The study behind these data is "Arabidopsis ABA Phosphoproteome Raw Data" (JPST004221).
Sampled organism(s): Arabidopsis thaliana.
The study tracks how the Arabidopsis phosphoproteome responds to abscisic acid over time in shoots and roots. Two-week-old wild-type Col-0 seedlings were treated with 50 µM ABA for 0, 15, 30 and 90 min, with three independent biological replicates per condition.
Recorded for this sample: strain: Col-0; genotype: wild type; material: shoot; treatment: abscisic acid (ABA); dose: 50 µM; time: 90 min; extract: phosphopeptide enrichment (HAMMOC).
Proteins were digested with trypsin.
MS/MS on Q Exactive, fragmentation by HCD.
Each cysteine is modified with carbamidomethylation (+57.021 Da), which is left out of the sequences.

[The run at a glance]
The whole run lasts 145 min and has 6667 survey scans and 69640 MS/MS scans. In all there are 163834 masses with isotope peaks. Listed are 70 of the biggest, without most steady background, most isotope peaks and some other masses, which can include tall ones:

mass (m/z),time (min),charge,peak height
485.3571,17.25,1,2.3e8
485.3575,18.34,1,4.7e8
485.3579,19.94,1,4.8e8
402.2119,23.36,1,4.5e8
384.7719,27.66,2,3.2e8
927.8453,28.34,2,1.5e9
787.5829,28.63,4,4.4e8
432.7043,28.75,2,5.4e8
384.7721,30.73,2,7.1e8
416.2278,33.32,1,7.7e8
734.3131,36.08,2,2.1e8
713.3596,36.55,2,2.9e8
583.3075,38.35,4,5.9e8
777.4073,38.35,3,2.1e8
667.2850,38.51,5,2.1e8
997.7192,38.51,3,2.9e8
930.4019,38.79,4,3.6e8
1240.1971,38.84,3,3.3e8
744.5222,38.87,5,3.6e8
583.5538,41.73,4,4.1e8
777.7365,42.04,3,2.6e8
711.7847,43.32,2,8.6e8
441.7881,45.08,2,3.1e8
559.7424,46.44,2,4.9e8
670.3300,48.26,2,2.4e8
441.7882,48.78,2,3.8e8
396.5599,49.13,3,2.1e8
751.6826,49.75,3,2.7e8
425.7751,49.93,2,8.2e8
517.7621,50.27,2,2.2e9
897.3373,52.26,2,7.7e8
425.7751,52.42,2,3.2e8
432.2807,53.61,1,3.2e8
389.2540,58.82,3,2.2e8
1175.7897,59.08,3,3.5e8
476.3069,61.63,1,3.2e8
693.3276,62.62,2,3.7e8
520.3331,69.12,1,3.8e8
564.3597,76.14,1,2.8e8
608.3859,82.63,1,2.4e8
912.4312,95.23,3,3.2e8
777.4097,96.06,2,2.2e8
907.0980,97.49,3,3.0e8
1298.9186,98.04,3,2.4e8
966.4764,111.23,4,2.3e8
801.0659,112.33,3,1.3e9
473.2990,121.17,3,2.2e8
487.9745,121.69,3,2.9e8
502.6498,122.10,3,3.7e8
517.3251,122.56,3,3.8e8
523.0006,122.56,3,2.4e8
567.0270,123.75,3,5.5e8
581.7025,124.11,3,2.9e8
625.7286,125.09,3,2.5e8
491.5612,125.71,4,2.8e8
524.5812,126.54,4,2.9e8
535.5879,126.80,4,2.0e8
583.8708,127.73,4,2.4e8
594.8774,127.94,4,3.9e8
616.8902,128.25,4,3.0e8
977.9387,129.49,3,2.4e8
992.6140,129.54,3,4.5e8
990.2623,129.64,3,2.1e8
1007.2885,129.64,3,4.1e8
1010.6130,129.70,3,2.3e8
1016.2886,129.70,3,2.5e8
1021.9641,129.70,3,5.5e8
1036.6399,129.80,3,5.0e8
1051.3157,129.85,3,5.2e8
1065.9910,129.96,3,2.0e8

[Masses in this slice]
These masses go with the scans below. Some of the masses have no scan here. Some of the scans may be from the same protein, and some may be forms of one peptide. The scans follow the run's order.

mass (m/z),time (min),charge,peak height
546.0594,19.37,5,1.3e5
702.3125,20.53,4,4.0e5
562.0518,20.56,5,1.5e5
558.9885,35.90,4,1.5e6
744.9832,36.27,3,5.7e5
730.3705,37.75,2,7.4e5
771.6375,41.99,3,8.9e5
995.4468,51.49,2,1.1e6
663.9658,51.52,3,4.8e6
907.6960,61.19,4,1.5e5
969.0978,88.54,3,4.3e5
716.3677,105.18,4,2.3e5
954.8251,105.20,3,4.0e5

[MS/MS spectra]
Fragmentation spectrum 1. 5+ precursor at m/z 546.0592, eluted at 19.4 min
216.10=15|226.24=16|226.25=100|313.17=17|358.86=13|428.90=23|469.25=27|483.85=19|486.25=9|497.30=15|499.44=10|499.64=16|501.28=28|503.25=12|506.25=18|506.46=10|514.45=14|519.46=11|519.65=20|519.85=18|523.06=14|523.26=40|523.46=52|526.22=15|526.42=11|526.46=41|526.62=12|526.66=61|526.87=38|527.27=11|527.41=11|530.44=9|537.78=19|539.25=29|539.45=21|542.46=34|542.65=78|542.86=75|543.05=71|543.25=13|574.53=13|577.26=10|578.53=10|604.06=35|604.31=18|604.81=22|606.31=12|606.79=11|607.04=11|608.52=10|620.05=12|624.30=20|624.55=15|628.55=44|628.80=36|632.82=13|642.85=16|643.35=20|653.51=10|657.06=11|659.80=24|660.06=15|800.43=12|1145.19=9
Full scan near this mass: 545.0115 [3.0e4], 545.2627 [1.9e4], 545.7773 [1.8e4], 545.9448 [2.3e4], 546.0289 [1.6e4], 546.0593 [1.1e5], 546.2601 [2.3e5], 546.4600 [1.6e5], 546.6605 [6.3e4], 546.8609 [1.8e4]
Proposed sequence: TNSNNNHQHTLT(ph)PLHHNGKPQTR [uncertain, 60%] / TNS(ph)NNNHQHTLTPLHHNGKPQTR [outside chance, 15%] / TNSNNNHQHT(ph)LTPLHHNGKPQTR [outside chance, 15%]
Too few site-determining ions to place the modification firmly.
Matched peaks (best match): 216.10 is b2+ | 313.17 is y8+++ | 358.86 is y9+++ | 428.90 is y11+++ | 469.25 is y8++ | 501.28 is y4+ | 526.46 is precursor-H3PO4^5 | 526.66 is precursor-H3PO4^5 13C | 526.87 is precursor-H3PO4^5 13C2 | 537.78 is y9++ | 542.46 is precursor-H2O^5 | 542.65 is precursor-NH3^5 | 542.86 is precursor-NH3^5 13C | 543.05 is precursor-NH3^5 13C2 | 543.25 is precursor-NH3^5 13C3 | 606.31 is y15+++ | 642.85 is y11++ | 643.35 is y11++ 13C | 800.43 is y7+

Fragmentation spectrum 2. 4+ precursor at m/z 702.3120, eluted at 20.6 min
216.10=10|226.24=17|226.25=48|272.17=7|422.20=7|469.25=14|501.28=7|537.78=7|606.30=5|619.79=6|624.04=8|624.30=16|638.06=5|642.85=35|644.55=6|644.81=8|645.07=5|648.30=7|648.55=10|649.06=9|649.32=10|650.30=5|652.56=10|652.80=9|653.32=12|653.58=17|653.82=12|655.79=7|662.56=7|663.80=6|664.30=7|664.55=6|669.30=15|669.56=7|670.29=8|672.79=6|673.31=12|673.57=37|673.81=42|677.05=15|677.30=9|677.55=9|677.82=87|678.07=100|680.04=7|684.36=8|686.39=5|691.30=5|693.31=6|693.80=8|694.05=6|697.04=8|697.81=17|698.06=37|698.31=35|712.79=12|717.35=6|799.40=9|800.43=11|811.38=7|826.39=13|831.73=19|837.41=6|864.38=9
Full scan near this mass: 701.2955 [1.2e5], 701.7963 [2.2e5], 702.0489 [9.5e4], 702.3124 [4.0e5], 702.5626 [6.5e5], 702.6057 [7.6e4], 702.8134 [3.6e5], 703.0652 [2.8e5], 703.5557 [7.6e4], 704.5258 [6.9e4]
Proposed sequence: TNS(ph)NNNHQHTLT(ph)PLHHNGKPQTR [uncertain, 60%] / TNSNNNHQHT(ph)LT(ph)PLHHNGKPQTR [outside chance, 15%] / T(ph)NSNNNHQHTLT(ph)PLHHNGKPQTR [outside chance, 5%]
Too few site-determining ions to place the modification firmly.
Matched peaks (best match): 216.10 is b2+ | 469.25 is y8++ | 501.28 is y4+ | 537.78 is y9++ | 606.30 is y15+++ | 642.85 is y11++ | 677.05 is y22++++ | 677.30 is y22++++ 13C | 677.55 is y22++++ 13C2 | 677.82 is precursor-H3PO4++++ | 678.07 is precursor-H3PO4++++ 13C | 684.36 is y12-H3PO4++ | 686.39 is y6+ | 697.81 is precursor-H2O++++ | 698.06 is precursor-NH3++++ | 698.31 is precursor-NH3++++ 13C | 712.79 is b12-H3PO4++ | 800.43 is y7+ | 864.38 is y21+++

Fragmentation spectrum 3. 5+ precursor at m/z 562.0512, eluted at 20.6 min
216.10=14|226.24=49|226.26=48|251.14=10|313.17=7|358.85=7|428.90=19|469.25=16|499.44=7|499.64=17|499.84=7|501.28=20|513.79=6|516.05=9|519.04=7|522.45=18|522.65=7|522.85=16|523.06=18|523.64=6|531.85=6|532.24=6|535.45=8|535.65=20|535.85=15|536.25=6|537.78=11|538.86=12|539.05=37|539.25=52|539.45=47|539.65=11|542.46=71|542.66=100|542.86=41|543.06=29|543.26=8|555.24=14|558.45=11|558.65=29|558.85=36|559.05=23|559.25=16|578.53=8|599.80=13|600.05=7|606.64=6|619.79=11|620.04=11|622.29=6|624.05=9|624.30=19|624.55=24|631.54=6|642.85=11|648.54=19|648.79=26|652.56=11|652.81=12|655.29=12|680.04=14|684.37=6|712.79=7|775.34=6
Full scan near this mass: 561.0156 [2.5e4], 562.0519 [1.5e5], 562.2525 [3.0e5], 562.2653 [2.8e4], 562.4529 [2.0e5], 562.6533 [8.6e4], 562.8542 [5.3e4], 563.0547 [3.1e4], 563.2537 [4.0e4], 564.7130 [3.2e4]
Proposed sequence: TNS(ph)NNNHQHTLT(ph)PLHHNGKPQTR [uncertain, 60%] / TNSNNNHQHT(ph)LT(ph)PLHHNGKPQTR [outside chance, 20%] / T(ph)NSNNNHQHTLT(ph)PLHHNGKPQTR [outside chance, 5%]
Too few site-determining ions to place the modification firmly.
Matched peaks (best match): 216.10 is b2+ | 251.14 is y4++ | 313.17 is y8+++ | 358.85 is y9+++ | 428.90 is y11+++ | 469.25 is y8++ | 501.28 is y4+ | 537.78 is y9++ | 542.46 is precursor-H3PO4^5 | 542.66 is precursor-H3PO4^5 13C | 542.86 is precursor-H3PO4^5 13C2 | 543.06 is precursor-H3PO4^5 13C3 | 558.45 is precursor-H2O^5 | 558.65 is precursor-NH3^5 | 558.85 is precursor-NH3^5 13C | 559.05 is precursor-NH3^5 13C2 | 559.25 is precursor-NH3^5 13C3 | 622.29 is b11-H3PO4++ | 642.85 is y11++ | 684.37 is y12-H3PO4++ | 712.79 is b12-H3PO4++

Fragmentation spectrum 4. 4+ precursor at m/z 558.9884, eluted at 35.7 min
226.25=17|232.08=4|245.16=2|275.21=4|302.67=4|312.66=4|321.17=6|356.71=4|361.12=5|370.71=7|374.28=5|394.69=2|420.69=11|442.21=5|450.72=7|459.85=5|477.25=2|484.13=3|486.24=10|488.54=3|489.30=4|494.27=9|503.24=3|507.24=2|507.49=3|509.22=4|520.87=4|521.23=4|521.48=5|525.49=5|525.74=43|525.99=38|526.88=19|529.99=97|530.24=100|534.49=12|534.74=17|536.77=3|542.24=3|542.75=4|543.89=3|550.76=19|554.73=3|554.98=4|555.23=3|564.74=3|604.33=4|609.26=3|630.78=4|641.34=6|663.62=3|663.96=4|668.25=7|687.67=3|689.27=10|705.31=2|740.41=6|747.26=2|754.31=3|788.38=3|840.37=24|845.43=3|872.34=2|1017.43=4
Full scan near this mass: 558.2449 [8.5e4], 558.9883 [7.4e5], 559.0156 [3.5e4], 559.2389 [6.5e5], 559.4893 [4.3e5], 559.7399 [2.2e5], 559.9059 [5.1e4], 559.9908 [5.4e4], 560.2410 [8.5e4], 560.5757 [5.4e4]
Proposed sequence: KLDHFVCAECSS(ph)DDDVKK [probable, 90%] / KLDHFVCAECS(ph)SDDDVKK [outside chance, 10%]
Too few site-determining ions to place the modification firmly.
Matched peaks (best match): 245.16 is y4++ | 275.21 is y2+ | 302.67 is y5++ | 312.66 is b5-NH3++ | 321.17 is b5++ | 361.12 is internal CAE | 370.71 is b6++ | 374.28 is y3+ | 394.69 is y7-H3PO4++ | 442.21 is b7-NH3++ | 450.72 is b7++ | 477.25 is b4-NH3+ | 486.24 is b8++ | 489.30 is y4+ | 494.27 is b4+ | 534.49 is precursor-H3PO4++++ | 534.74 is precursor-H3PO4++++ 13C | 542.24 is b9-NH3++ | 550.76 is b9++ | 554.73 is precursor-NH3++++ | 554.98 is precursor-NH3++++ 13C | 555.23 is precursor-NH3++++ 13C2 | 604.33 is y5+ | 630.78 is b10++ | 641.34 is b5+ | 740.41 is b6+ | 747.26 is y12++ | 788.38 is y7-H3PO4+

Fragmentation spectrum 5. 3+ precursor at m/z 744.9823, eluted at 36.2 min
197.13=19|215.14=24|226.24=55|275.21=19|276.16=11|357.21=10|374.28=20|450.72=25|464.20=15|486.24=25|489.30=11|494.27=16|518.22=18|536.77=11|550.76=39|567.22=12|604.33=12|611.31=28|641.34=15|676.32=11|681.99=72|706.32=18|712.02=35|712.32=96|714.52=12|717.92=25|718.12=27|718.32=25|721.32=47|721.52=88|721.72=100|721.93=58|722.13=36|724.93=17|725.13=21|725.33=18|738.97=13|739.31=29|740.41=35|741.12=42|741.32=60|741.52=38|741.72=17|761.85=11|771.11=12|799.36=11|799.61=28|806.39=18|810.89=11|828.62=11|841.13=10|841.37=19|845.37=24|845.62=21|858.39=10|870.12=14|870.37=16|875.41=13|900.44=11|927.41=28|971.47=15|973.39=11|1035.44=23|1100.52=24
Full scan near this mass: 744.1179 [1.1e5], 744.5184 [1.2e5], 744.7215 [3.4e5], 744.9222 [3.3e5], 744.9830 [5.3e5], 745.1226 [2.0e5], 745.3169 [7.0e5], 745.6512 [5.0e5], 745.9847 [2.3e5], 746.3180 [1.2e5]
Same neutral mass as scan 4, at another charge. A modification may sit on another residue here, which would move the fragments between the two sites. Shared peaks include that scan's b6+, b7++, b8++, b9++, y2+, y3+, y4+ and y5+.
Proposed sequence: KLDHFVCAECS(ph)SDDDVKK [probable, 90%] / KLDHFVCAECSS(ph)DDDVKK [outside chance, 5%]
Too few site-determining ions to place the modification firmly.
Matched peaks (best match): 275.21 is y2+ | 357.21 is b3+ | 374.28 is y3+ | 450.72 is b7++ | 486.24 is b8++ | 489.30 is y4+ | 494.27 is b4+ | 518.22 is y9-H3PO4++ | 550.76 is b9++ | 567.22 is y9++ | 604.33 is y5+ | 641.34 is b5+ | 712.32 is precursor-H3PO4+++ | 738.97 is precursor-H2O+++ | 739.31 is precursor-NH3+++ | 740.41 is b6+ | 806.39 is y7+ | 875.41 is y8-H3PO4+ | 900.44 is b7+ | 971.47 is b8+ | 973.39 is y8+ | 1035.44 is y9-H3PO4+ | 1100.52 is b9+

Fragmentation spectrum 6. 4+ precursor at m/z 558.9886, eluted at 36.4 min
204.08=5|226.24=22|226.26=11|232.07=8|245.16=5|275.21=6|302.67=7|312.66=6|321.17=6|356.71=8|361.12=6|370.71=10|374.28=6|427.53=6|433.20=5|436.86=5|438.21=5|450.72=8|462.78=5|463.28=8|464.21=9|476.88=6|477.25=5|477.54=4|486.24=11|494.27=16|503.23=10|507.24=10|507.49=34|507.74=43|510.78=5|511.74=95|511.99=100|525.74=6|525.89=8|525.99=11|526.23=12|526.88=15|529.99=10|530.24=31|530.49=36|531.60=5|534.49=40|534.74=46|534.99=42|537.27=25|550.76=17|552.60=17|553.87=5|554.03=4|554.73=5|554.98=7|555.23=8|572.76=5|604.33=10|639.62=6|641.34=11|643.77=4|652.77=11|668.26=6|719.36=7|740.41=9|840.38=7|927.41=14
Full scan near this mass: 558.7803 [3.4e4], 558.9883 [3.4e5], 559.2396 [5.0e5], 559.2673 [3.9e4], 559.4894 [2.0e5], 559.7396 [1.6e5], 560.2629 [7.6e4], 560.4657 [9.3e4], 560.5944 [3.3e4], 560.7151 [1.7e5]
Same neutral mass as scan 5, in a different charge state and at about the same time. A modification may sit on another residue here, which would move the fragments between the two sites. Shared peaks include scan 5's b5+, b6+, b7++, b8++, b9++, y2+, y3+ and y5+.
Proposed sequence: KLDHFVCAECSS(ph)DDDVKK [uncertain, 50%] / KLDHFVCAECS(ph)SDDDVKK [uncertain, 45%]
Too few site-determining ions to place the modification firmly.
Matched peaks (best match): 245.16 is y4++ | 275.21 is y2+ | 302.67 is y5++ | 312.66 is b5-NH3++ | 321.17 is b5++ | 361.12 is internal CAE | 370.71 is b6++ | 374.28 is y3+ | 438.21 is y8-H3PO4++ | 450.72 is b7++ | 477.25 is b4-NH3+ | 486.24 is b8++ | 494.27 is b4+ | 534.49 is precursor-H3PO4++++ | 534.74 is precursor-H3PO4++++ 13C | 534.99 is precursor-H3PO4++++ 13C2 | 550.76 is b9++ | 554.73 is precursor-NH3++++ | 554.98 is precursor-NH3++++ 13C | 555.23 is precursor-NH3++++ 13C2 | 604.33 is y5+ | 641.34 is b5+ | 719.36 is y6+ | 740.41 is b6+

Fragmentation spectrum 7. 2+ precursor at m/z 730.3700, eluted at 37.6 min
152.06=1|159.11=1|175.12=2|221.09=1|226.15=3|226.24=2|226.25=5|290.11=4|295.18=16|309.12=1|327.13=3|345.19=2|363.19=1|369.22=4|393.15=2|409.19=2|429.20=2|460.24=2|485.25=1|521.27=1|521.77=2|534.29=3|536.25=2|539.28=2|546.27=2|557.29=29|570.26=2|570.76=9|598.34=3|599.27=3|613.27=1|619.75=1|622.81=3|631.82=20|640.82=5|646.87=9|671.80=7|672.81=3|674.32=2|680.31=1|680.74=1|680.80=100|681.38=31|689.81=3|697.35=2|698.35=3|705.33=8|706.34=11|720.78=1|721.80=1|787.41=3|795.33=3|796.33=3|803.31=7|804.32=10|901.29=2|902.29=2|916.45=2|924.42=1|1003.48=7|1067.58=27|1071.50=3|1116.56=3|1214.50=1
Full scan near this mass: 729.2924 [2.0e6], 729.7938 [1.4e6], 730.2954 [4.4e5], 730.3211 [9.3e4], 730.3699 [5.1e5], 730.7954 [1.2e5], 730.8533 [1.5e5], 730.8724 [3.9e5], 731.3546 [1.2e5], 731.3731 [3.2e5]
Proposed sequence: S(ph)PKPSSATAALPPR [probable, 90%]
Matched peaks: 175.12 is y1+ | 295.18 is b3-H3PO4+ | 369.22 is y3+ | 393.15 is b3+ | 534.29 is y11++ | 546.27 is b11++ | 598.34 is y12++ | 646.87 is y13++ | 681.38 is precursor-H3PO4++ | 1067.58 is y11+

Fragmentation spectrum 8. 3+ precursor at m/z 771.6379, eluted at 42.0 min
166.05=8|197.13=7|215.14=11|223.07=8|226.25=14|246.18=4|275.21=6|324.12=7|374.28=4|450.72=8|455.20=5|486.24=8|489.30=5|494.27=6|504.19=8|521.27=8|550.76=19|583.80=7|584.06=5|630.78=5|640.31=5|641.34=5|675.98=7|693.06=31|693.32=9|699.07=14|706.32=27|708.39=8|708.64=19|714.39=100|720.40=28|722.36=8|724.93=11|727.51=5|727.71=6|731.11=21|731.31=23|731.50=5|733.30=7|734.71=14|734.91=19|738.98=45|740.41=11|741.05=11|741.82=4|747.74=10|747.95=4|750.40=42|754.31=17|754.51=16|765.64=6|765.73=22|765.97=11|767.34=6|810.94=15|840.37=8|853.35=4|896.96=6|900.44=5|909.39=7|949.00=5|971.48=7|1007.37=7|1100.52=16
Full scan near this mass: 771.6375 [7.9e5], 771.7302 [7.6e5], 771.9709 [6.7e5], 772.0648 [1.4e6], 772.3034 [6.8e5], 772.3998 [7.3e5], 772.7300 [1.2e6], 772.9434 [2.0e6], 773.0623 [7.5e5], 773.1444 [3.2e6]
Relative to scan 5, the neutral mass is about 79.97 Da heavier. Shared peaks include scan 5's b7++, b8+, b8++, b9+, b9++, y2+, y3+ and y4+.
Proposed sequence: KLDHFVCAECS(ph)S(ph)DDDVKK [secure, 99%]
Matched peaks: 275.21 is y2+ | 374.28 is y3+ | 450.72 is b7++ | 486.24 is b8++ | 489.30 is y4+ | 494.27 is b4+ | 550.76 is b9++ | 630.78 is b10++ | 641.34 is b5+ | 738.98 is precursor-H3PO4+++ | 740.41 is b6+ | 765.64 is precursor-H2O+++ | 765.97 is precursor-NH3+++ | 900.44 is b7+ | 971.48 is b8+ | 1100.52 is b9+

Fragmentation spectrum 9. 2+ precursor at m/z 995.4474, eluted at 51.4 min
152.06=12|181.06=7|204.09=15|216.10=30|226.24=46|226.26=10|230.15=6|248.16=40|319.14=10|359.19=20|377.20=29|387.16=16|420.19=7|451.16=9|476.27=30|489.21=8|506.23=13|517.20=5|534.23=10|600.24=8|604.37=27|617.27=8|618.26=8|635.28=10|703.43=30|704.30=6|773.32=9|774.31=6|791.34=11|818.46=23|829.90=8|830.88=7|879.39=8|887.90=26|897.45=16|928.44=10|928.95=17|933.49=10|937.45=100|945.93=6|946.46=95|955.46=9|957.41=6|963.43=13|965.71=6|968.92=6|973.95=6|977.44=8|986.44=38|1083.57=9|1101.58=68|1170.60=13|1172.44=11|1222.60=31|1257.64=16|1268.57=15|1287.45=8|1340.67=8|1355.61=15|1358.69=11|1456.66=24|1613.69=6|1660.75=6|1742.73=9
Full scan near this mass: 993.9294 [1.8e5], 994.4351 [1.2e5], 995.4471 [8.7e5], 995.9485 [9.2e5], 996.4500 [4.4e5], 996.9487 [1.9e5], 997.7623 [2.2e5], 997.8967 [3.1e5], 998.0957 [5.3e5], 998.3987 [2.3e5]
Proposed sequence: SQNGFTSS(ph)PADDVKVETK [secure, 99%]
Matched peaks: 216.10 is b2+ | 230.15 is y2-H2O+ | 248.16 is y2+ | 319.14 is internal NGF | 359.19 is y3-H2O+ | 377.20 is y3+ | 387.16 is b4+ | 420.19 is internal NGFT | 476.27 is y4+ | 506.23 is a5+ | 517.20 is b5-NH3+ | 534.23 is b5+ | 604.37 is y5+ | 617.27 is b6-H2O+ | 618.26 is b6-NH3+ | 635.28 is b6+ | 703.43 is y6+ | 704.30 is b7-H2O+ | 791.34 is b8-H3PO4+ | 818.46 is y7+ | 830.88 is y15++ | 879.39 is y16-NH3++ | 887.90 is y16++ | 933.49 is y8+ | 946.46 is precursor-H3PO4++ | 986.44 is precursor-H2O++ | 1083.57 is y10-H2O+ | 1101.58 is y10+ | 1170.60 is y11-H3PO4+ | 1172.44 is b11+ | 1257.64 is y12-H3PO4+ | 1268.57 is y11+ | 1287.45 is b12+ | 1355.61 is y12+ | 1358.69 is y13-H3PO4+ | 1456.66 is y13+ | 1613.69 is b15+ | 1660.75 is y15+ | 1742.73 is b16+

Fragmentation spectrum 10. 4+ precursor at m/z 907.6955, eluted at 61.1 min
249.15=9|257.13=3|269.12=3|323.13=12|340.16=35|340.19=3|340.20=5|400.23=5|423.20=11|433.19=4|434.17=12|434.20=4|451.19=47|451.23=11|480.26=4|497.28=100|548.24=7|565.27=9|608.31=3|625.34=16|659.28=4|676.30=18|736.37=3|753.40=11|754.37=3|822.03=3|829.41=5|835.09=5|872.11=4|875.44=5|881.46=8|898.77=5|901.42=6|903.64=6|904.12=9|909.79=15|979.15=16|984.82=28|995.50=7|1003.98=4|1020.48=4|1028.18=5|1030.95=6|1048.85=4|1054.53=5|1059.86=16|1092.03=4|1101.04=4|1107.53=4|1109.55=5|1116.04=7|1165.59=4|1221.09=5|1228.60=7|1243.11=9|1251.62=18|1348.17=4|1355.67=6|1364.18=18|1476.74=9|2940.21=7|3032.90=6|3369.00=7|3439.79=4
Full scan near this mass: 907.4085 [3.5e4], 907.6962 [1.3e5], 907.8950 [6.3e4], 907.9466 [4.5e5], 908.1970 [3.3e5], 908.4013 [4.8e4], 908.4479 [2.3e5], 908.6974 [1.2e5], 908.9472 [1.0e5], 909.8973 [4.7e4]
Proposed sequence: (pyro)-QPNQPQPQPQPQQVRPSMQLNNNNQQQPPQR [probable, 90%]
Matched peaks: 249.15 is y4++ | 257.13 is internal QQ | 323.13 is b3+ | 340.16 is internal PNQ | 400.23 is y3+ | 423.20 is a4+ | 433.19 is b4-H2O+ | 434.17 is b4-NH3+ | 451.19 is b4+ | 451.23 is internal QPQP | 480.26 is y4-NH3+ | 497.28 is y4+ | 548.24 is b5+ | 565.27 is internal PNQPQ | 608.31 is y5-NH3+ | 625.34 is y5+ | 659.28 is b6-NH3+ | 676.30 is b6+ | 736.37 is y6-NH3+ | 753.40 is y6+ | 881.46 is y7+ | 901.42 is b8+ | 909.79 is y23+++ | 984.82 is y25+++ | 995.50 is y8+ | 1059.86 is y27+++ | 1109.55 is y9+ | 1243.11 is y21-NH3++ | 1251.62 is y21++ | 1355.67 is y23-NH3++ | 1364.18 is y23++ | 1476.74 is y25++

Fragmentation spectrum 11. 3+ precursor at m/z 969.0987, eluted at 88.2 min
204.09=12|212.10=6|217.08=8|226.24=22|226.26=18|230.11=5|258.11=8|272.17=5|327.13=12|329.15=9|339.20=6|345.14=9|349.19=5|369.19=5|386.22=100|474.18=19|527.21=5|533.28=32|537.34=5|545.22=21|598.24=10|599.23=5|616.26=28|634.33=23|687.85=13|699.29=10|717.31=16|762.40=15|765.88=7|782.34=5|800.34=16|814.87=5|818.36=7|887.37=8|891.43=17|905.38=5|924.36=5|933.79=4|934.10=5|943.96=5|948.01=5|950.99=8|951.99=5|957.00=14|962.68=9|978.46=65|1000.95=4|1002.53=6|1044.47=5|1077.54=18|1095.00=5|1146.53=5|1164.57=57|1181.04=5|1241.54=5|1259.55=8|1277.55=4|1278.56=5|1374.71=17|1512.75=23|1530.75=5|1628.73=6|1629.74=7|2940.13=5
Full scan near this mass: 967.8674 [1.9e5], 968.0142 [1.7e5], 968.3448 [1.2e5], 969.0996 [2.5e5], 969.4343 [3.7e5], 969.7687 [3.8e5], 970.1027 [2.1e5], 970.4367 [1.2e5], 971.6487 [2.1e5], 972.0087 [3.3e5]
Proposed sequence: DTQEAATTSGDSISS(ph)PISVSEQTFPNR [probable, 95%]
Matched peaks: 212.10 is internal PN | 217.08 is b2+ | 230.11 is internal TQ | 258.11 is internal QE | 327.13 is b3-H2O+ | 329.15 is internal QEA | 345.14 is b3+ | 369.19 is y3-NH3+ | 386.22 is y3+ | 474.18 is b4+ | 527.21 is b5-H2O+ | 533.28 is y4+ | 545.22 is b5+ | 598.24 is b6-H2O+ | 599.23 is b6-NH3+ | 616.26 is b6+ | 634.33 is y5+ | 687.85 is y12++ | 699.29 is b7-H2O+ | 717.31 is b7+ | 765.88 is y14-H3PO4++ | 800.34 is b8-H2O+ | 814.87 is y14++ | 818.36 is b8+ | 887.37 is b9-H2O+ | 891.43 is y7+ | 905.38 is b9+ | 978.46 is y8+ | 1000.95 is y18++ | 1044.47 is y19++ | 1077.54 is y9+ | 1095.00 is y20++ | 1164.57 is y10+ | 1181.04 is y22++ | 1259.55 is b13-H2O+ | 1277.55 is b13+ | 1278.56 is b13+ 13C | 1374.71 is y12+ | 1530.75 is y14-H3PO4+ | 1628.73 is y14+ | 1629.74 is y14+ 13C

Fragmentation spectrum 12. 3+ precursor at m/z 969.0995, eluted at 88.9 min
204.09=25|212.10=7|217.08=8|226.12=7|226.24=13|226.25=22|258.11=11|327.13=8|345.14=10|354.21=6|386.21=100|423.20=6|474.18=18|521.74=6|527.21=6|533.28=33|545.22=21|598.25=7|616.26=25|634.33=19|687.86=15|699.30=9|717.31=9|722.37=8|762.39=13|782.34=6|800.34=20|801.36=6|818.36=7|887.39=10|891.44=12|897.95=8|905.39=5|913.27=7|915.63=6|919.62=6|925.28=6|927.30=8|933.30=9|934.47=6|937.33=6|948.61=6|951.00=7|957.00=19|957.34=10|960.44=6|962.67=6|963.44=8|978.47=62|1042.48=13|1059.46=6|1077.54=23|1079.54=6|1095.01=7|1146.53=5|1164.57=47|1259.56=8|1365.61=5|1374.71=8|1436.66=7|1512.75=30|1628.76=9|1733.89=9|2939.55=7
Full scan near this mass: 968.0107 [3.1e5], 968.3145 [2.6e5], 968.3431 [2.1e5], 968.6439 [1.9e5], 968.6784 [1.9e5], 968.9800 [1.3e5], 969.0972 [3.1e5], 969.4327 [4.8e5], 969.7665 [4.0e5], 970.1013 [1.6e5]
Same precursor as scan 11. Shared peaks include scan 11's y5+, y7+, y8+, y9+, y10+, y12+, y12++ and y20++.
Proposed sequence: DTQEAATTSGDSISS(ph)PISVSEQTFPNR [probable, 90%] / DTQEAATTSGDS(ph)ISSPISVSEQTFPNR [outside chance, 5%]
Too few site-determining ions to place the modification firmly.
Matched peaks (best match): 212.10 is internal PN | 217.08 is b2+ | 258.11 is internal QE | 327.13 is b3-H2O+ | 345.14 is b3+ | 386.21 is y3+ | 474.18 is b4+ | 527.21 is b5-H2O+ | 533.28 is y4+ | 545.22 is b5+ | 598.25 is b6-H2O+ | 616.26 is b6+ | 634.33 is y5+ | 687.86 is y12++ | 699.30 is b7-H2O+ | 717.31 is b7+ | 722.37 is y13-H3PO4++ | 762.39 is y6+ | 800.34 is b8-H2O+ | 818.36 is b8+ | 887.39 is b9-H2O+ | 891.44 is y7+ | 905.39 is b9+ | 963.44 is y17-H2O++ | 978.47 is y8+ | 1077.54 is y9+ | 1095.01 is y20++ | 1164.57 is y10+ | 1259.56 is b13-H2O+ | 1374.71 is y12+

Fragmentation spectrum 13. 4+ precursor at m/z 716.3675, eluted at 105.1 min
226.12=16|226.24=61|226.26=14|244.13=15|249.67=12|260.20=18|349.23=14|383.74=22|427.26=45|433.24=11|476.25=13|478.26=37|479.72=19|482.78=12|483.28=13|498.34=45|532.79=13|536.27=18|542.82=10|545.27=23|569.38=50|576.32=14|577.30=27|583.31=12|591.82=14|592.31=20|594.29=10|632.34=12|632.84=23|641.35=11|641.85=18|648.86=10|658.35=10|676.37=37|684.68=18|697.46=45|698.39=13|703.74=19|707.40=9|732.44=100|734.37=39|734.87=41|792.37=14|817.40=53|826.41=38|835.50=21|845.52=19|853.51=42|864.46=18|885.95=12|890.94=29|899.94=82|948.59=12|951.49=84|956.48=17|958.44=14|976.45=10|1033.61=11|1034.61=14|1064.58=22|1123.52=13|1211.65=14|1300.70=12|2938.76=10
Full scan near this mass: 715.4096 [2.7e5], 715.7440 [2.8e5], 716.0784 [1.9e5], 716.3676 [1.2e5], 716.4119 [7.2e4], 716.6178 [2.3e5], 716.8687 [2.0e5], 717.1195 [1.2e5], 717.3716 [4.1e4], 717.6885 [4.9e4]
Proposed sequence: DKFSVVPLESHNNPSFISS(ph)PNLIIK [probable, 90%]
Matched peaks: 226.12 is b2-H2O+ | 244.13 is b2+ | 260.20 is y2+ | 349.23 is y6++ | 383.74 is y7-H3PO4++ | 427.26 is y8-H3PO4++ | 433.24 is internal FSVV | 476.25 is y8++ | 532.79 is y9++ | 577.30 is b5+ | 658.35 is b6-H2O+ | 676.37 is b6+ | 697.46 is y6+ | 734.37 is b13++ | 734.87 is b13++ 13C | 817.40 is b15-H2O++ | 826.41 is b15++ | 853.51 is y8-H3PO4+ | 864.46 is y7+ | 890.94 is b16-H2O++ | 899.94 is b16++ | 951.49 is y8+ | 956.48 is b17++ | 1064.58 is y9+ | 1123.52 is b20-NH3++ | 1211.65 is y10+

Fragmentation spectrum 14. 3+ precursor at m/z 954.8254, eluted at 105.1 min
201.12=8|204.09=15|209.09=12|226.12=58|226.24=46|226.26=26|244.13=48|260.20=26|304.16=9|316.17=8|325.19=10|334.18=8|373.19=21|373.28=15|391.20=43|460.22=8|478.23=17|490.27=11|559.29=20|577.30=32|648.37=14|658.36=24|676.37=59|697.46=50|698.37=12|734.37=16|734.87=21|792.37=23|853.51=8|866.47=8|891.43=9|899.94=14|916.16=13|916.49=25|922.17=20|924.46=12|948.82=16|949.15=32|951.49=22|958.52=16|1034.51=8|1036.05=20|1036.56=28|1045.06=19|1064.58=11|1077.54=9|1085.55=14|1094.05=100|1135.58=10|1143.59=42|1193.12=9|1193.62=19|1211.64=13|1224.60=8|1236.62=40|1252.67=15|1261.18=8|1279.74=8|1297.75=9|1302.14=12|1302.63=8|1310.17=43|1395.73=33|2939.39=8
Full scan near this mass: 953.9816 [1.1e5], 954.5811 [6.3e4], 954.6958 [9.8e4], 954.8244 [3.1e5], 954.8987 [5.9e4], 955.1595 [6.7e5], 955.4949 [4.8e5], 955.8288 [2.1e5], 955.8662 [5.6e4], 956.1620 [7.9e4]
Same neutral mass as scan 13, in a different charge state and at about the same time. Shared peaks include that scan's b6+, b13++, b16++, y2+, y6+, y8+, y9+ and y10+.
Proposed sequence: DKFSVVPLESHNNPSFISS(ph)PNLIIK [favoured, 80%] / DKFSVVPLESHNNPSFIS(ph)SPNLIIK [outside chance, 20%]
Too few site-determining ions to place the modification firmly.
Matched peaks (best match): 201.12 is internal IS | 226.12 is b2-H2O+ | 244.13 is b2+ | 260.20 is y2+ | 316.17 is internal FSV-H2O | 325.19 is internal PNL | 334.18 is internal FSV | 373.19 is b3-H2O+ | 373.28 is y3+ | 391.20 is b3+ | 460.22 is b4-H2O+ | 478.23 is b4+ | 559.29 is b5-H2O+ | 577.30 is b5+ | 648.37 is a6+ | 658.36 is b6-H2O+ | 676.37 is b6+ | 697.46 is y6+ | 698.37 is y12++ | 734.37 is b13++ | 734.87 is b13++ 13C | 853.51 is y8-H3PO4+ | 891.43 is b16-NH3++ | 899.94 is b16++ | 922.17 is precursor-H3PO4+++ | 924.46 is y16++ | 948.82 is precursor-H2O+++ | 949.15 is precursor-NH3+++ | 951.49 is y8+ | 1034.51 is b19-H3PO4++ | 1045.06 is y19-H3PO4++ | 1064.58 is y9+ | 1085.55 is b10-NH3+ | 1094.05 is y19++ | 1143.59 is y20++ | 1193.12 is y21++ | 1193.62 is y21++ 13C | 1211.64 is y10+ | 1236.62 is y22++ | 1261.18 is y23-H3PO4++ | 1297.75 is y12-H3PO4+ | 1302.14 is b23++ | 1310.17 is y23++ | 1395.73 is y12+

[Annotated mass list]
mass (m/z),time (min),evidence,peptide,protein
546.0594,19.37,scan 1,TNSNNNHQHTLT(ph)PLHHNGKPQTR (site uncertain),Cyclin-dependent kinase-like protein (Q9LNB2)
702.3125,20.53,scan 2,TNS(ph)NNNHQHTLT(ph)PLHHNGKPQTR (site uncertain),Cyclin-dependent kinase-like protein (Q9LNB2)
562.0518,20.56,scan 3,TNS(ph)NNNHQHTLT(ph)PLHHNGKPQTR (site uncertain),Cyclin-dependent kinase-like protein (Q9LNB2)
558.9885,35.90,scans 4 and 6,KLDHFVCAECSS(ph)DDDVKK (site uncertain),hypothetical protein (A0A178UYA0)
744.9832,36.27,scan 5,KLDHFVCAECS(ph)SDDDVKK (site uncertain),hypothetical protein (A0A178UYA0)
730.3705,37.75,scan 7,S(ph)PKPSSATAALPPR,Cyclin-dependent kinase-like protein (Q9LNB2)
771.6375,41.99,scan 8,KLDHFVCAECS(ph)S(ph)DDDVKK,hypothetical protein (A0A178UYA0)
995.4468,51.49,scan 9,SQNGFTSS(ph)PADDVKVETK,hypothetical protein (A0A178UYA0)
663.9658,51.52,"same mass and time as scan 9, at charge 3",SQNGFTSS(ph)PADDVKVETK,hypothetical protein (A0A178UYA0)
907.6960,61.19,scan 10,(pyro)-QPNQPQPQPQPQQVRPSMQLNNNNQQQPPQR,DF1
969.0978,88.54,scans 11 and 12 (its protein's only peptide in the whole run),DTQEAATTSGDSISS(ph)PISVSEQTFPNR,CAMTA6 (rests on one peptide)
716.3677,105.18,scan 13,DKFSVVPLESHNNPSFISS(ph)PNLIIK,Cyclin-dependent kinase-like protein (Q9LNB2)
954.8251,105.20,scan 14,DKFSVVPLESHNNPSFISS(ph)PNLIIK (site uncertain),Cyclin-dependent kinase-like protein (Q9LNB2)

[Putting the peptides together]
- Scans 1, 2, 3, 7, 13 and 14: 3 peptides of Cyclin-dependent kinase-like protein (At1g12330, Q9LNB2). These scans cover residues 63-85, 112-136 and 146-159 of its 505 residues.
- Scans 4, 5, 6, 8 and 9: 2 peptides of hypothetical protein (At4g22140, A0A178UYA0). These scans cover residues 185-220 of its 224 residues.